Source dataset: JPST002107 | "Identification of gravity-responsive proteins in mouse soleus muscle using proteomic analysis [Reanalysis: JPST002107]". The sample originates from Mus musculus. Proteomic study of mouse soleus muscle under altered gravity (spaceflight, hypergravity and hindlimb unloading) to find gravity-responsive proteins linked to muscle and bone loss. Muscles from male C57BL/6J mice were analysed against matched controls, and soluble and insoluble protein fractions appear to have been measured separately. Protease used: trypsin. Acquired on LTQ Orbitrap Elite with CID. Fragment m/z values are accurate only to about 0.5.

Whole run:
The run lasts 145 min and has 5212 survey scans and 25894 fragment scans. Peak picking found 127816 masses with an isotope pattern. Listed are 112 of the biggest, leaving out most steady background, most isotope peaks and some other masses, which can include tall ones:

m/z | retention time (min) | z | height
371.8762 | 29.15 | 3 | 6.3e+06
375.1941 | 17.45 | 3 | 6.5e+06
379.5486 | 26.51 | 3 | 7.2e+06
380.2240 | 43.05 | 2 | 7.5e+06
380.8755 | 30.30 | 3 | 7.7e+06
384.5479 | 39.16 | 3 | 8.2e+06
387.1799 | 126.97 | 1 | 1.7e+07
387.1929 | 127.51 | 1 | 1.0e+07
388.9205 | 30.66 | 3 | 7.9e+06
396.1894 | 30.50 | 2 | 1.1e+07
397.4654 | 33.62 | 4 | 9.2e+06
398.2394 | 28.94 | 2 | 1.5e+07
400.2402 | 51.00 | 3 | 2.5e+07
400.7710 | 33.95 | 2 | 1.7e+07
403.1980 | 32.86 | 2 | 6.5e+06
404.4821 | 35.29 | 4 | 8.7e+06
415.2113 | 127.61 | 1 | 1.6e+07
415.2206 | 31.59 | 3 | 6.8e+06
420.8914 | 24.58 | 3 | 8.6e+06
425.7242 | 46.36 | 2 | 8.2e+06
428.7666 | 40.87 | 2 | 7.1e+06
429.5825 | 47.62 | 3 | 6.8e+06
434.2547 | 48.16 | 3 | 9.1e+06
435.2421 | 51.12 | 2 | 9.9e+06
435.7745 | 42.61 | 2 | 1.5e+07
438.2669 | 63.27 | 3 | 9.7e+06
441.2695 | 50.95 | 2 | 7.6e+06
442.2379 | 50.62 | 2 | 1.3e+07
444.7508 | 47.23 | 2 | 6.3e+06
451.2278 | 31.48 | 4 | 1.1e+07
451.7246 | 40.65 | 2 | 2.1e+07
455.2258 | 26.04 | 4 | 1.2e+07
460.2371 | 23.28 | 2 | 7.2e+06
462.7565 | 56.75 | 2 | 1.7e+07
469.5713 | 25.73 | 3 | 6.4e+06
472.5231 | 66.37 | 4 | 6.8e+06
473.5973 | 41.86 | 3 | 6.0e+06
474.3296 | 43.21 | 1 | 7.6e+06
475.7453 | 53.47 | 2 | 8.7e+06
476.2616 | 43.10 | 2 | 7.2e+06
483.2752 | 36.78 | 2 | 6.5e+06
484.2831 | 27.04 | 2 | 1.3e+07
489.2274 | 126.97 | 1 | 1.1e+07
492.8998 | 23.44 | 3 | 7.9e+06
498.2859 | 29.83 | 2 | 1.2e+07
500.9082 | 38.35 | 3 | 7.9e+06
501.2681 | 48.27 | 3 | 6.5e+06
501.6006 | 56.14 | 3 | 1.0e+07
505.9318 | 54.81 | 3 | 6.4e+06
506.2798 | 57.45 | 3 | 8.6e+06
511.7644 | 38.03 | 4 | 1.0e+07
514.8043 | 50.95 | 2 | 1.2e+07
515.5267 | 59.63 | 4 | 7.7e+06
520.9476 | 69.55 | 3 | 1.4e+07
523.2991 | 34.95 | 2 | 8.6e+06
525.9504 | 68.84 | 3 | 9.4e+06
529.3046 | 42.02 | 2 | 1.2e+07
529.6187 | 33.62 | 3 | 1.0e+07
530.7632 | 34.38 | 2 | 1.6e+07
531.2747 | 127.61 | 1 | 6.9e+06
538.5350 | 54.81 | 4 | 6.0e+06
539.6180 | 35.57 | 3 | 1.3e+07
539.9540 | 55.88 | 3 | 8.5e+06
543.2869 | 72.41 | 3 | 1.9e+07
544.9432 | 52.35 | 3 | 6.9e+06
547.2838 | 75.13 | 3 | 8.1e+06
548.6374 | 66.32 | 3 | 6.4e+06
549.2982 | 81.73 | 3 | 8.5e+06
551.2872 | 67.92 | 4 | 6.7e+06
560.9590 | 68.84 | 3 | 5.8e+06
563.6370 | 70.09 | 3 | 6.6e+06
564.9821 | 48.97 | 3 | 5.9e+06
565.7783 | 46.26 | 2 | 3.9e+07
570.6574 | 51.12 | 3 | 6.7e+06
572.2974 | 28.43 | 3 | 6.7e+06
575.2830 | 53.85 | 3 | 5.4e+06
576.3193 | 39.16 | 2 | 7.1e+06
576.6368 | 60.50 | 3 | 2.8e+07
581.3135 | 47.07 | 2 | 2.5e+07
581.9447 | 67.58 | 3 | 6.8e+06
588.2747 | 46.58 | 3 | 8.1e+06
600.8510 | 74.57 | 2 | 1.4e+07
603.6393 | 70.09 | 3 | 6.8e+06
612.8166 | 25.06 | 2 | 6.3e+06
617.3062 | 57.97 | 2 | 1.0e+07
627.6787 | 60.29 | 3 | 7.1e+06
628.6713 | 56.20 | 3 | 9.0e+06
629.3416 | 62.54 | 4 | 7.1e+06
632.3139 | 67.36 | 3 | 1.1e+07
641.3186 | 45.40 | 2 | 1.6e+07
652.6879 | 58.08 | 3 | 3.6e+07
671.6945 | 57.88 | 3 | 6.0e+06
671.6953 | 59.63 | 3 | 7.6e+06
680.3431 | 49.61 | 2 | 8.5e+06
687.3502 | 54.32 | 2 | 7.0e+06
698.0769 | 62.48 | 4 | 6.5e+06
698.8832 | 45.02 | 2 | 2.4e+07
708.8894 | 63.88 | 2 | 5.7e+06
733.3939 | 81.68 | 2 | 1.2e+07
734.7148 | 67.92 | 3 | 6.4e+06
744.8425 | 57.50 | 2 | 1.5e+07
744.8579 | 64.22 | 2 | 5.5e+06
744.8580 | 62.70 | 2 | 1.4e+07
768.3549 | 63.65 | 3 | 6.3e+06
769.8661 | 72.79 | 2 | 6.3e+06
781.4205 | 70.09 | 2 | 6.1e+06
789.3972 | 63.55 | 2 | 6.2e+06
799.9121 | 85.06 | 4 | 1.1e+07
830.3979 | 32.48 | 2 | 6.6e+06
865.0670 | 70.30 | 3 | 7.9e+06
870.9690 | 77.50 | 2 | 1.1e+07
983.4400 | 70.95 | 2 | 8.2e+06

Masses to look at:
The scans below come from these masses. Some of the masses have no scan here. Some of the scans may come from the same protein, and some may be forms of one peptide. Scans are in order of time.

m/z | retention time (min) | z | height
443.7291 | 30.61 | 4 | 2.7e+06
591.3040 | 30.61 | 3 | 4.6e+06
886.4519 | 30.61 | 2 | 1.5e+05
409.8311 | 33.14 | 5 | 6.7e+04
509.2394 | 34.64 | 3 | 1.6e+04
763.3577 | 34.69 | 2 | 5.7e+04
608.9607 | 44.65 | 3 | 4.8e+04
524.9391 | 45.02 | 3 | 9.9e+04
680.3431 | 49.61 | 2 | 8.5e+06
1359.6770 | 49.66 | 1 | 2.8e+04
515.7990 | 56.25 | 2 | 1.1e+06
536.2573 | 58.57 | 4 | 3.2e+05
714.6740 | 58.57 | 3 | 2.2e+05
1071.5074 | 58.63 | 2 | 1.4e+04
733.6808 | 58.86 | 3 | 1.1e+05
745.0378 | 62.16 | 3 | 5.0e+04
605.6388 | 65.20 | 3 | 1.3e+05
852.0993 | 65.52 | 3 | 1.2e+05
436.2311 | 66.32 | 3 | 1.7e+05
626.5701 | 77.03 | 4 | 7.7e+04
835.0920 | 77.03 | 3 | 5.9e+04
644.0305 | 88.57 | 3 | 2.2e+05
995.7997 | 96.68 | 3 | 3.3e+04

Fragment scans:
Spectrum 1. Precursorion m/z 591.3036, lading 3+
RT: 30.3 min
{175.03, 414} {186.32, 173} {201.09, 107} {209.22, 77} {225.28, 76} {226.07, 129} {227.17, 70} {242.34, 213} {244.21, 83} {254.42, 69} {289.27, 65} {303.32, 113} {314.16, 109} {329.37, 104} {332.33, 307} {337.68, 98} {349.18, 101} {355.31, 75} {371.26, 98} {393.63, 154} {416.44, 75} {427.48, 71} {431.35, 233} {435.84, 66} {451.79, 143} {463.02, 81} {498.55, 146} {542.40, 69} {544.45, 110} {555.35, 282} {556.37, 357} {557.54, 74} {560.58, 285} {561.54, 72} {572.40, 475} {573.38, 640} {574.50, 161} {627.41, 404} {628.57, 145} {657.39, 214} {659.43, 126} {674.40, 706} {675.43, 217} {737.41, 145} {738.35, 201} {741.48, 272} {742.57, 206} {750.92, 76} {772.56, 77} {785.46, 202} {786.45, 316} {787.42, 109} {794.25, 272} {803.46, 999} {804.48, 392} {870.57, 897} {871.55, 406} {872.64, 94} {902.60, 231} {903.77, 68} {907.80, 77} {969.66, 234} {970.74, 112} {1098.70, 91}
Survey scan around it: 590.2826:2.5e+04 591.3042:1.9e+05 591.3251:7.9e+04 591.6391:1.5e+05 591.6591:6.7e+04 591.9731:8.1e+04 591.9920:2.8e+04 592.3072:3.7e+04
Marked peaks: 175.03 is y1 +R; 303.32 is y2 +K; 431.35 is y3 +Q; 674.40 is y5 +NE; 803.46 is y6 +E; 902.60 is y7 +V; 451.79 is y7++; 573.38 is y9++ +NE; 627.41 is b5; 314.16 is b5++; 741.48 is b6 +N; 371.26 is b6++; 870.57 is b7 +E; 435.84 is b7++; 969.66 is b8 +V; 1098.70 is b9 +E; 542.40 is y4-H2O; 657.39 is y5-NH3; 785.46 is y6-H2O; 786.45 is y6-NH3; 628.57 is b5 iso1; 675.43 is y5 iso1; 787.42 is y6-NH3 iso1; 804.48 is y6 iso1; 871.55 is b7 iso1; 903.77 is y7 iso1; 970.74 is b8 iso1
Rank 1: VRELENEVENEQKR (almost certain)
Source protein: Myosin-4 (Myh4, Q5SX39)

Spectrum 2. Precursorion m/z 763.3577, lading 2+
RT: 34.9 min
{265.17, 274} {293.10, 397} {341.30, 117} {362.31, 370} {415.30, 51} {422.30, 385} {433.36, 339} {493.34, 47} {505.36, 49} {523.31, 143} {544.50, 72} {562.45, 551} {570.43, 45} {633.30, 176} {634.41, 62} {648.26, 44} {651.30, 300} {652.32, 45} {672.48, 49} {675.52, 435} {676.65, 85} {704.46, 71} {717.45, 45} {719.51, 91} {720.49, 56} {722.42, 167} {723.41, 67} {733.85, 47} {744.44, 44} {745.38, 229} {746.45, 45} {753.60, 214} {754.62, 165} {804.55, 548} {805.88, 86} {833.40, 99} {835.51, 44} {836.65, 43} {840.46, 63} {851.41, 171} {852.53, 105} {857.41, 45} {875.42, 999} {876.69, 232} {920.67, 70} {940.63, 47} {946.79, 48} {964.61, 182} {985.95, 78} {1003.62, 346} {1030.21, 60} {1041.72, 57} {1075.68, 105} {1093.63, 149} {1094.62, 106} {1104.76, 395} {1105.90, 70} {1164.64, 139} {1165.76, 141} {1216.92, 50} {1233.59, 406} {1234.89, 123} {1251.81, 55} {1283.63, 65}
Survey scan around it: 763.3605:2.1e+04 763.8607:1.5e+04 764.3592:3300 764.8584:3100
Marked peaks: 362.31 is y3 +SQK; 433.36 is y4 +A; 562.45 is y5 +E; 675.52 is y6 +L; 804.55 is y7 +E; 875.42 is y8 +A; 1003.62 is y9 +Q; 1104.76 is y10 +T; 1233.59 is y11 +E; 293.10 is b2 +YE; 422.30 is b3 +E; 523.31 is b4 +T; 651.30 is b5 +Q; 722.42 is b6 +A; 851.41 is b7 +E; 964.61 is b8 +L; 1093.63 is b9 +E; 1164.64 is b10 +A; 415.30 is y4-H2O; 493.34 is y9-H2O++; 505.36 is b4-H2O; 633.30 is b5-H2O; 704.46 is b6-H2O; 833.40 is b7-H2O; 1075.68 is b9-H2O; 265.17 is a2; 652.32 is b5 iso1; 676.65 is y6 iso1; 723.41 is b6 iso1; 852.53 is b7 iso1; 1094.62 is b9 iso1; 1105.90 is y10 iso1
Rank 1: YEETQAELEASQK (almost certain)
Source protein: Myosin-4 (Myh4, Q5SX39)

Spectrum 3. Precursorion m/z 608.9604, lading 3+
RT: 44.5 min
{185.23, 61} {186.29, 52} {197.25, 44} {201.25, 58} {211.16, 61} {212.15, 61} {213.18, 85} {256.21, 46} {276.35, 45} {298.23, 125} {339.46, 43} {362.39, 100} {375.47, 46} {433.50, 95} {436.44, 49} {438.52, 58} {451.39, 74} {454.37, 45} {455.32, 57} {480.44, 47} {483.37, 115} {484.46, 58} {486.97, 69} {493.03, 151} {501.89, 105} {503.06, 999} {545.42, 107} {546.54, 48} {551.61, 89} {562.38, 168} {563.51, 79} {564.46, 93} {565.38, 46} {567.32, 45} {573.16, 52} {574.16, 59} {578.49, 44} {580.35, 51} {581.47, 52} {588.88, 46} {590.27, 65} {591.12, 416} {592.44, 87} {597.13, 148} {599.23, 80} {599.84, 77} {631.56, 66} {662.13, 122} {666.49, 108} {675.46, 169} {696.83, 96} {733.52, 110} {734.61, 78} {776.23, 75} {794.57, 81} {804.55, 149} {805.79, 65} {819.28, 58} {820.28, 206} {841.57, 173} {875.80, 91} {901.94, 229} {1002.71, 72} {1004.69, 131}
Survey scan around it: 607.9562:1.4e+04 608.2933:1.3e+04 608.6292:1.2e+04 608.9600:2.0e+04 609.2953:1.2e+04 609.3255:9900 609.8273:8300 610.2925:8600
Marked peaks: 362.39 is y3 +SQK; 433.50 is y4 +A; 562.38 is y5 +E; 675.46 is y6 +L; 804.55 is y7 +E; 438.52 is y8++ +A; 592.44 is b4; 696.83 is b11++; 776.23 is b13++ +AS; 545.42 is y5-NH3; 564.46 is a4; 546.54 is y5-NH3 iso1; 563.51 is y5 iso1
Rank 1: [Carbamyl]-QKYEETQAELEASQK (about even); QK[Carbamyl]YEETQAELEASQK (about even)
The site of the modification is ambiguous.
Source protein: Myosin-4 (Myh4, Q5SX39)

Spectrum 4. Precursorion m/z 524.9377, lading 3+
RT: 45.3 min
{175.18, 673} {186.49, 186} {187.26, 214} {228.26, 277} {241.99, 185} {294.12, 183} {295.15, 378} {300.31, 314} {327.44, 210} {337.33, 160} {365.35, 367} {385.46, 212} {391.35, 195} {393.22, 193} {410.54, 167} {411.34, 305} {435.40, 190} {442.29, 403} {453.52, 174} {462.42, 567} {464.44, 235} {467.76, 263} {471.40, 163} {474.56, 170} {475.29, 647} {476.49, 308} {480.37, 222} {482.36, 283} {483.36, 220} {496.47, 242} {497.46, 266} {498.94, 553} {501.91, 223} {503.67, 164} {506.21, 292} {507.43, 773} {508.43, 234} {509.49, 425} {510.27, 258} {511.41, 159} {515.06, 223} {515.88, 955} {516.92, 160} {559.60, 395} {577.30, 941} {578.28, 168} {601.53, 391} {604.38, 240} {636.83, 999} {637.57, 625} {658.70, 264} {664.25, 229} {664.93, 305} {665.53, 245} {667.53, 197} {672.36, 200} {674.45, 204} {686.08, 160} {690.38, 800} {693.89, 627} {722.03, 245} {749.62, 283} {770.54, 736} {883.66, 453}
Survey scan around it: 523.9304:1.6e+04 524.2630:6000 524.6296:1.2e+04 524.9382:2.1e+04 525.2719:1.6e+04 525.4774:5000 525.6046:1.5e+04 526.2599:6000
Marked peaks: 175.18 is y1 +R; 391.35 is y3 +SE; 462.42 is y4 +A; 577.30 is y5 +D; 690.38 is y6 +L; 770.54 is b6; 883.66 is b7 +L; 442.29 is b7++; 498.94 is b8++ +L; 578.28 is y5 iso1
Rank 1: [Carbamidomethyl]-RVAEQELLDASER (about even); RVAEQE[Carbamidomethyl]LLDASER (less likely); RVAE[Carbamidomethyl]QELLDASER (less likely)
The site of the modification is ambiguous.
Source protein: Myosin-4 (Myh4, Q5SX39), if the peptide is right

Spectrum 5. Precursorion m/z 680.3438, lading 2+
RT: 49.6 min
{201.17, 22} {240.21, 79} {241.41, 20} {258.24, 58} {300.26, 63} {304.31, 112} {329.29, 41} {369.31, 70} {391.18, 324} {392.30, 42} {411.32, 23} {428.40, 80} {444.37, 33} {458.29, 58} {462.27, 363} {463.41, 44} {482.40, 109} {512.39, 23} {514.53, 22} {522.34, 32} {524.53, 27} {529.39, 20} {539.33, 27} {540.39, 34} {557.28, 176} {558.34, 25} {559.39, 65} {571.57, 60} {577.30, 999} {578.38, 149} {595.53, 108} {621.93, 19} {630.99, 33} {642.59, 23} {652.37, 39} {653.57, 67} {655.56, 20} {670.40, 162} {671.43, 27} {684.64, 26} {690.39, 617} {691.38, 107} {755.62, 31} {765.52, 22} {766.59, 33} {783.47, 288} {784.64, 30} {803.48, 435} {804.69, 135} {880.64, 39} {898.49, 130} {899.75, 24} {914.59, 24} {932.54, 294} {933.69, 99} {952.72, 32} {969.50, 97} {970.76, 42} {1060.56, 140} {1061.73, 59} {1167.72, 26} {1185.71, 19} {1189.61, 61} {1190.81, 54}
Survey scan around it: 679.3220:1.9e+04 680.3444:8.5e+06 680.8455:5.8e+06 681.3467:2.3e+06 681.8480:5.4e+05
Marked peaks: 304.31 is y2 +ER; 391.18 is y3 +S; 462.27 is y4 +A; 577.30 is y5 +D; 690.39 is y6 +L; 803.48 is y7 +L; 932.54 is y8 +E; 1060.56 is y9 +Q; 1189.61 is y10 +E; 595.53 is y10++; 630.99 is y11++ +A; 300.26 is b3 +VAE; 428.40 is b4 +Q; 557.28 is b5 +E; 670.40 is b6 +L; 783.47 is b7 +L; 898.49 is b8 +D; 969.50 is b9 +A; 1185.71 is b11 +SE; 559.39 is y5-H2O; 914.59 is y8-H2O; 411.32 is b4-NH3; 539.33 is b5-H2O; 540.39 is b5-NH3; 652.37 is b6-H2O; 765.52 is b7-H2O; 1167.72 is b11-H2O; 529.39 is a5; 392.30 is y3 iso1; 463.41 is y4 iso1; 558.34 is b5 iso1; 578.38 is y5 iso1; 691.38 is y6 iso1; 784.64 is b7 iso1; 933.69 is y8 iso1; 1061.73 is y9 iso1
Rank 1: VAEQELLDASER (almost certain)
Source protein: Myosin-4 (Myh4, Q5SX39)

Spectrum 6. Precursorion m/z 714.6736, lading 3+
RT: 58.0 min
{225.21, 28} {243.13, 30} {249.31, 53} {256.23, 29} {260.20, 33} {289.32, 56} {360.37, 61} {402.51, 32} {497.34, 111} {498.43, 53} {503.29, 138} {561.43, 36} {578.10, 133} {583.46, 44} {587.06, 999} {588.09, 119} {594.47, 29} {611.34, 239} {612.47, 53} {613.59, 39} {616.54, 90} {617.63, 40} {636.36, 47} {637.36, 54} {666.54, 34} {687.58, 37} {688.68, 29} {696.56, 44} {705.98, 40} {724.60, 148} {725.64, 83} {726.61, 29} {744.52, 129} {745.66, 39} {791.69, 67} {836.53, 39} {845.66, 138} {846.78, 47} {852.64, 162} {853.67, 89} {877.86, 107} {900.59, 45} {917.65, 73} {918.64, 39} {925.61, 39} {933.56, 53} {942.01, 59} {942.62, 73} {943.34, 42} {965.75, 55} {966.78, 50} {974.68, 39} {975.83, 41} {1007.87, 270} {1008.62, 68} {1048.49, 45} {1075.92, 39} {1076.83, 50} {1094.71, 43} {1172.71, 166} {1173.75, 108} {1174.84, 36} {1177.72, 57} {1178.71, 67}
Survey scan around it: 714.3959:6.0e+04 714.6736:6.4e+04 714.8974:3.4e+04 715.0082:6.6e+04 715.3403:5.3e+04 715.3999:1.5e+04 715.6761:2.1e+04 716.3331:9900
Marked peaks: 289.32 is y2 +NR; 360.37 is y3 +A; 497.34 is y4 +H; 611.34 is y5 +N; 724.60 is y6 +L; 852.64 is y7 +Q; 965.75 is y8 +I; 1094.71 is y9 +E; 791.69 is y13++; 877.86 is y15++ +GD; 1007.87 is y17++ +ME; 260.20 is b2 +KM; 561.43 is b5 +EGD; 917.65 is b8 +LNE; 1048.49 is b9 +M; 1177.72 is b10 +E; 594.47 is y5-NH3; 900.59 is b8-NH3; 612.47 is y5 iso1; 725.64 is y6 iso1; 853.67 is y7 iso1; 918.64 is b8 iso1
Rank 1: KMEGDLNEMEIQLNHANR (almost certain)
Source protein: Myosin-4 (Myh4, Q5SX39) (or a close relative)

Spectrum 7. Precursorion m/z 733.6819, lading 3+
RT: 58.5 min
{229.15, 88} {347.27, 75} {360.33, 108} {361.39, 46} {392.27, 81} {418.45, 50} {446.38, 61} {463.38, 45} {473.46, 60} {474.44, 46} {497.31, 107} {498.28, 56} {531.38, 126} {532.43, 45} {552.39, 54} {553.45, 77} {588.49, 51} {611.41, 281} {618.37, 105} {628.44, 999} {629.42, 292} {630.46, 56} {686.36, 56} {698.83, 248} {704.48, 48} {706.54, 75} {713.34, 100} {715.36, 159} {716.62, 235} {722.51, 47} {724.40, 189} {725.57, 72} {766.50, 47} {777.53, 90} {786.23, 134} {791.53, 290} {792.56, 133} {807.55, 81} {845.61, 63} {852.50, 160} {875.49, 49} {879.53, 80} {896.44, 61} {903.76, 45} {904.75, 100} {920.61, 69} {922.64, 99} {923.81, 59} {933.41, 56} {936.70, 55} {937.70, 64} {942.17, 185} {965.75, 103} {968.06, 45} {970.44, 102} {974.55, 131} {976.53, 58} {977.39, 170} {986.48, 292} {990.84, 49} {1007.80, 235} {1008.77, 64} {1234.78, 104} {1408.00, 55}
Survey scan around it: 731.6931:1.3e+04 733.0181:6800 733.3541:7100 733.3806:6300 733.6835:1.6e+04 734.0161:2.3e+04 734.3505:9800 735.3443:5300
Marked peaks: 360.33 is y3 +ANR; 497.31 is y4 +H; 611.41 is y5 +N; 724.40 is y6 +L; 852.50 is y7 +Q; 965.75 is y8 +I; 791.53 is y13++; 942.17 is y16++ +EGD; 628.44 is y16+++; 1007.80 is y17++ +M; 446.38 is b3 +K[Carbamidomethyl]ME; 618.37 is b5 +GD; 845.61 is b7 +LN; 974.55 is b8 +E; 553.45 is b9++ +M; 920.61 is b15++; 706.54 is y6-H2O; 713.34 is b6-H2O; 786.23 is b13-H2O++; 725.57 is y6 iso1
Rank 1: K[Carbamidomethyl]MEGDLNEMEIQLNHANR (about even); [Carbamidomethyl]-KMEGDLNEMEIQLNHANR (less likely); KME[Carbamidomethyl]GDLNEMEIQLNHANR (less likely)
The site of the modification is ambiguous.
Source protein: Myosin-4 (Myh4, Q5SX39) (or a close relative)

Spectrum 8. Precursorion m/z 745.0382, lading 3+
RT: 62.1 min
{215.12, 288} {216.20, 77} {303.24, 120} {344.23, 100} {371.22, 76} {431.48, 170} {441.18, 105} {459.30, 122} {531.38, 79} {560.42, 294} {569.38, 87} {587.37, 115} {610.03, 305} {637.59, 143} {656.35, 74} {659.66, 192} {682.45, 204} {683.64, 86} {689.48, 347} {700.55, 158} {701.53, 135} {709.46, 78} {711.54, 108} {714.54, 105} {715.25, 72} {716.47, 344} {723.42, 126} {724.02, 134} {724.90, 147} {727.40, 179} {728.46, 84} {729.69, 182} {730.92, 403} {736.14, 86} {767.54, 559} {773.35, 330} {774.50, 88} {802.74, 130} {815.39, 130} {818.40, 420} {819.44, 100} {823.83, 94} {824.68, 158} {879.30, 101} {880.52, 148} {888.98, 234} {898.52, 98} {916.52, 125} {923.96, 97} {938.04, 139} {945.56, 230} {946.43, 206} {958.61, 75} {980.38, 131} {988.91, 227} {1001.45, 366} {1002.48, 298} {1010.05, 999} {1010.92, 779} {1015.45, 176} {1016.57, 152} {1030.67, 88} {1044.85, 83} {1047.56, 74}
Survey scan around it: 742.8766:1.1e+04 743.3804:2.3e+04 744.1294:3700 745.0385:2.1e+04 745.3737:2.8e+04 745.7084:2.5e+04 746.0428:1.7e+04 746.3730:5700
Marked peaks: 303.24 is y2 +QR; 431.48 is y3 +Q; 560.42 is y4 +E; 689.48 is y5 +E; 818.40 is y6 +E; 1047.56 is y8 +TK; 610.03 is y9++ +K[Carbamyl]; 659.66 is y10++ +V; 724.02 is y11++ +E; 767.54 is y12++ +S; 945.56 is y15++ +DQL; 1010.05 is y16++ +E; 215.12 is b2 +TL; 344.23 is b3 +E; 459.30 is b4 +D; 587.37 is b5 +Q; 700.55 is b6 +L; 916.52 is b8 +SE; 1015.45 is b9 +V; 773.35 is b13++; 569.38 is b5-H2O; 682.45 is b6-H2O; 898.52 is b8-H2O; 683.64 is b6-H2O iso1; 819.44 is y6 iso1
Rank 1: TLEDQLSEVK[Carbamyl]TKEEEQQR (highly likely)
Source protein: Myosin-4 (Myh4, Q5SX39)

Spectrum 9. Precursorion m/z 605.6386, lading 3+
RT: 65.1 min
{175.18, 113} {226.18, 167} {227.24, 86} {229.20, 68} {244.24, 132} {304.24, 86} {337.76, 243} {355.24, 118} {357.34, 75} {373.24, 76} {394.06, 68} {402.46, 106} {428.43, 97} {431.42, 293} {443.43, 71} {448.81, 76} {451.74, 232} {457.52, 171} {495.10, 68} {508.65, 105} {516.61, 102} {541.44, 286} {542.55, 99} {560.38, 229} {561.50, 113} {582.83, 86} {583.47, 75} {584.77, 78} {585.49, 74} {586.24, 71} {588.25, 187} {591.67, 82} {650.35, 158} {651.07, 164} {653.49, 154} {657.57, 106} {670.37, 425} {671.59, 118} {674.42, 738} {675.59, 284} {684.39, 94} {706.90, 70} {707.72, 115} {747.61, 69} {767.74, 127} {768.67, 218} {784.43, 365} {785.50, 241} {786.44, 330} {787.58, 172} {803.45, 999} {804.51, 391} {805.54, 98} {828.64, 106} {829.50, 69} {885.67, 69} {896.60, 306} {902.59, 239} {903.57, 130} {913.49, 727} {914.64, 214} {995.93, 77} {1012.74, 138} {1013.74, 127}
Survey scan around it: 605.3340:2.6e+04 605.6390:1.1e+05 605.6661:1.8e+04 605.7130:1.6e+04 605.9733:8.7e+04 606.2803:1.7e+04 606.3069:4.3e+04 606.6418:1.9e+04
Compared with scan 1, the neutral mass is about 43.01 Da heavier. Shared peaks include scan 1's y1, y3, y5, y6, y7 and y7++. Shifted by that mass, divided by the ion's charge: that scan's b5 to 670.37, b6 to 784.43, b7 to 913.49, b7++ to 457.52.
Marked peaks: 175.18 is y1 +R; 431.42 is y3 +QK; 560.38 is y4 +E; 674.42 is y5 +N; 337.76 is y5++; 803.45 is y6 +E; 402.46 is y6++; 902.59 is y7 +V; 451.74 is y7++; 516.61 is y8++ +E; 541.44 is b4; 670.37 is b5 +E; 784.43 is b6 +N; 913.49 is b7 +E; 457.52 is b7++; 786.44 is y6-NH3; 542.55 is b4 iso1; 561.50 is y4 iso1; 675.59 is y5 iso1; 785.50 is b6 iso1; 787.58 is y6-NH3 iso1; 804.51 is y6 iso1; 903.57 is y7 iso1; 914.64 is b7 iso1
Rank 1: [Carbamyl]-VRELENEVENEQKR (highly likely)
Source protein: Myosin-4 (Myh4, Q5SX39)

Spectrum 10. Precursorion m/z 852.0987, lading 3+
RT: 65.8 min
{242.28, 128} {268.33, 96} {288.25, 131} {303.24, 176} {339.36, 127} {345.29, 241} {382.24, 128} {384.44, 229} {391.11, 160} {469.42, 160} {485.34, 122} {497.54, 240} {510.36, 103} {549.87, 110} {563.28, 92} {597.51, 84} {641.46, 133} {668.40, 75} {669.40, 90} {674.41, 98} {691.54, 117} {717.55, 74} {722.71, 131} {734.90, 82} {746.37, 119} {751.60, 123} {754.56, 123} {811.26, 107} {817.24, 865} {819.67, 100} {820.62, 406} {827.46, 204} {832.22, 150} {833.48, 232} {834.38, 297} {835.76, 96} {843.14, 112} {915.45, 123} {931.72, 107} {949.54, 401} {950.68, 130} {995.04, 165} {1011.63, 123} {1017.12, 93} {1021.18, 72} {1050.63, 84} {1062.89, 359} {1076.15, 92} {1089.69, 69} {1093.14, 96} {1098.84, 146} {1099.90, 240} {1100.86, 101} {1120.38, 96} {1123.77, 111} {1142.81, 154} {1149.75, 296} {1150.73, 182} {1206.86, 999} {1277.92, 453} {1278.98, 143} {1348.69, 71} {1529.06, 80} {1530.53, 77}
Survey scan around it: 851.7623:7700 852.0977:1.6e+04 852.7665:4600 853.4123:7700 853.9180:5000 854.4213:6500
Marked peaks: nothing assigned
Rank 1: no reliable match

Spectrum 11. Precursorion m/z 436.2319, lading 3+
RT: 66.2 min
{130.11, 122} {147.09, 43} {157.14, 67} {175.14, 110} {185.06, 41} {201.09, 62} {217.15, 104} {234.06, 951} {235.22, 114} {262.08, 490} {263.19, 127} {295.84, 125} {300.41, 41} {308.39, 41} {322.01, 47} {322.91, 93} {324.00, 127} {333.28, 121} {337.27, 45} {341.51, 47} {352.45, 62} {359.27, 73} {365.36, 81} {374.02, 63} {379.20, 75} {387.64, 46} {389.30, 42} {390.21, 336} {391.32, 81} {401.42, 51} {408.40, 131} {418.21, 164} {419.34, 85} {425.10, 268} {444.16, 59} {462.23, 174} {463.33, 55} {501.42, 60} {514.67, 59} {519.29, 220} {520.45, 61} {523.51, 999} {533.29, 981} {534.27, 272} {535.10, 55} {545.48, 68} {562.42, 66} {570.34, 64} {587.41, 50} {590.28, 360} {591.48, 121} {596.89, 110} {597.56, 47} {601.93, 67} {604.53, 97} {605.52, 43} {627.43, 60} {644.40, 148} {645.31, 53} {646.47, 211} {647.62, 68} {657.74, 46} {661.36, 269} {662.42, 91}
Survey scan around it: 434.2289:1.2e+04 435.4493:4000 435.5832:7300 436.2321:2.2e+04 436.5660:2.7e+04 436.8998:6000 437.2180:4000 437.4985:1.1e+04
Marked peaks: 147.09 is y1 +K; 333.28 is y2 +W; 462.23 is y3 +E; 533.29 is y4 +A; 646.47 is y5 +L; 324.00 is y5++; 523.51 is y8++ +DK[Carbamidomethyl]V; 596.89 is y9++ +F; 262.08 is b2 +NF; 562.42 is b4 +DK[Carbamidomethyl]; 661.36 is b5 +V; 130.11 is y1-NH3; 234.06 is a2; 463.33 is y3 iso1; 534.27 is y4 iso1; 647.62 is y5 iso1; 662.42 is b5 iso1
Rank 1: NFDK[Carbamidomethyl]VLAEWK (more likely than not); NFD[Carbamidomethyl]KVLAEWK (less likely)
The site of the modification is ambiguous.
Source protein: Myosin-4 (Myh4, Q5SX39) (or a close relative), if the peptide is right

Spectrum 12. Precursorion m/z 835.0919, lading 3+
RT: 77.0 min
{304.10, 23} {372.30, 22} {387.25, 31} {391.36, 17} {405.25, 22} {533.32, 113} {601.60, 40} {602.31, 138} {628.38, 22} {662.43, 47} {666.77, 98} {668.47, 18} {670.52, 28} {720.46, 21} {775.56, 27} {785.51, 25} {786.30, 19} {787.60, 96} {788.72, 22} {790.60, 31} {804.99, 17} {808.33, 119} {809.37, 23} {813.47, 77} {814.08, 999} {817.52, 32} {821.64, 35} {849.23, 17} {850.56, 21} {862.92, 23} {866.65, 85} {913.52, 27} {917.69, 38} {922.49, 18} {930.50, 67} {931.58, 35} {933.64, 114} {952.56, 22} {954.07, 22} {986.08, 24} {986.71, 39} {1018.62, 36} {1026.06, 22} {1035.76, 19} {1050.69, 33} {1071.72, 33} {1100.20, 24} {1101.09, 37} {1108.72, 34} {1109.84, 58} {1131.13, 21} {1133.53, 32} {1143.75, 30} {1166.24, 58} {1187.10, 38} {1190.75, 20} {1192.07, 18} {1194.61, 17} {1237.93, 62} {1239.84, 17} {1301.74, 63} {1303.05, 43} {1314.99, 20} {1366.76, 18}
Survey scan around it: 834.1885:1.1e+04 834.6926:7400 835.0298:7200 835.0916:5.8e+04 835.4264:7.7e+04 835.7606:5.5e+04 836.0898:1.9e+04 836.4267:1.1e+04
Marked peaks: 405.25 is y3 +TER; 533.32 is y4 +Q; 662.43 is y5 +E; 775.56 is y6 +L; 933.64 is y8 +AS; 666.77 is y11++ +ELR; 787.60 is y13++ +IE; 602.31 is b5; 930.50 is b8 +QAE; 1301.74 is b11 +IEE; 821.64 is b14++ +LRA; 986.08 is b17++ +SLE; 387.25 is y3-H2O; 1071.72 is y9-H2O; 913.52 is b8-NH3; 931.58 is b8 iso1
Rank 1: RANLM[Oxidation]QAEIEELRASLEQTER (almost certain)
Source protein: Myosin-4 (Myh4, Q5SX39)

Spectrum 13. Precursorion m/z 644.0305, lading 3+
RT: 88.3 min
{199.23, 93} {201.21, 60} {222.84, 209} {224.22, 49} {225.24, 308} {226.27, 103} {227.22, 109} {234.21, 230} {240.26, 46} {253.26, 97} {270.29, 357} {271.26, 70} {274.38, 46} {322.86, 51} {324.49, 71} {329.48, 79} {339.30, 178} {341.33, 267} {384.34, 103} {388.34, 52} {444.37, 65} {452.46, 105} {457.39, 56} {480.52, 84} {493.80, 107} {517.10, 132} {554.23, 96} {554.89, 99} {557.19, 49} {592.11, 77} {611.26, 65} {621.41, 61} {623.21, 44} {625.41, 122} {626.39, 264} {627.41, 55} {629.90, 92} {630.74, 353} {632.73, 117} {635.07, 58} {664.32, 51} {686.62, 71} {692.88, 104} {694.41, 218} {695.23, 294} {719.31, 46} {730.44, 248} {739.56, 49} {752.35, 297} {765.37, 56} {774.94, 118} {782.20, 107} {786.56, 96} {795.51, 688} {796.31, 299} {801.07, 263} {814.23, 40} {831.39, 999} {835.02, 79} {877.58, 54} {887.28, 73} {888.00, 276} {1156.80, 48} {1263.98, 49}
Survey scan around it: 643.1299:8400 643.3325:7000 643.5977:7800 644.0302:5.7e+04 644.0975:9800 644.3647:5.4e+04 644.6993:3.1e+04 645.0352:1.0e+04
Marked peaks: nothing assigned
Rank 1: no confident match

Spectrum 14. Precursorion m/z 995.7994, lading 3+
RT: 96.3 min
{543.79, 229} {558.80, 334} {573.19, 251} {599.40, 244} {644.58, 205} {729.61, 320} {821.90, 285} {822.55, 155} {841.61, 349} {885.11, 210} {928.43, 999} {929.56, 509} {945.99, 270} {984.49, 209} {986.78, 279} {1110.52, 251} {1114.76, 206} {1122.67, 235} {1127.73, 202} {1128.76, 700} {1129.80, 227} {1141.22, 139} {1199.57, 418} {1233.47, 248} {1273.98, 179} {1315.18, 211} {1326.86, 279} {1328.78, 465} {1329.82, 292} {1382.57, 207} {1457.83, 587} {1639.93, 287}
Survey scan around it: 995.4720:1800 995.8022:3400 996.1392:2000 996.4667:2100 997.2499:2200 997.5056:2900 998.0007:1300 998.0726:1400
Marked peaks: nothing assigned
Rank 1: unknown

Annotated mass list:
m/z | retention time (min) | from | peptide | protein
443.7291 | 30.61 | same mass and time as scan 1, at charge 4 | VRELENEVENEQKR | Myh4
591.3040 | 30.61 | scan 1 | VRELENEVENEQKR | Myh4
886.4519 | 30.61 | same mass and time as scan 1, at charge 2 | VRELENEVENEQKR | Myh4
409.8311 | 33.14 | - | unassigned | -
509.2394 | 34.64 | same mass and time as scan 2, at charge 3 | YEETQAELEASQK | Myh4
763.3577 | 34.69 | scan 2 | YEETQAELEASQK | Myh4
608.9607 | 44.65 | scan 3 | [Carbamyl]-QKYEETQAELEASQK (site uncertain) | Myh4
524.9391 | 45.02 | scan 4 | [Carbamidomethyl]-RVAEQELLDASER (uncertain) | Myh4, if the peptide is right
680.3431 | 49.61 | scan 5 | VAEQELLDASER | Myh4
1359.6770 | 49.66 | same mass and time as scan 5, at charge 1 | VAEQELLDASER | Myh4
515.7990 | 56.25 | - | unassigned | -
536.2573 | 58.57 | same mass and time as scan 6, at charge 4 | KMEGDLNEMEIQLNHANR | Myh4 (or a close relative)
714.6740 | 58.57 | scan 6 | KMEGDLNEMEIQLNHANR | Myh4 (or a close relative)
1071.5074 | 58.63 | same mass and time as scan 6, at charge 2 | KMEGDLNEMEIQLNHANR | Myh4 (or a close relative)
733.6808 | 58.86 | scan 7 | K[Carbamidomethyl]MEGDLNEMEIQLNHANR (site uncertain) | Myh4 (or a close relative)
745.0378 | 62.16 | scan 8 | TLEDQLSEVK[Carbamyl]TKEEEQQR | Myh4
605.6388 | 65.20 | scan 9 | [Carbamyl]-VRELENEVENEQKR | Myh4
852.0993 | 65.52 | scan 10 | unassigned | -
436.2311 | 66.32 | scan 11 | NFDK[Carbamidomethyl]VLAEWK (uncertain) | Myh4 (or a close relative), if the peptide is right
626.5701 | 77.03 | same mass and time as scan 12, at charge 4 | RANLM[Oxidation]QAEIEELRASLEQTER | Myh4
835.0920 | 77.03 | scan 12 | RANLM[Oxidation]QAEIEELRASLEQTER | Myh4
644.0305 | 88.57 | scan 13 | unassigned | -
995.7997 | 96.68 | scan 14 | unassigned | -

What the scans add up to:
- Scans 1, 2, 3, 5, 6, 7, 8, 9 and 12: 7 peptides of Myosin-4 (Myh4, Q5SX39). These scans cover residues 1255-1272, 1462-1476, 1621-1638, 1681-1701, 1705-1716 and 1823-1836 of its 1939 residues. 1 of the peptides could also come from a close relative. Scans 4 and 11 may belong here too.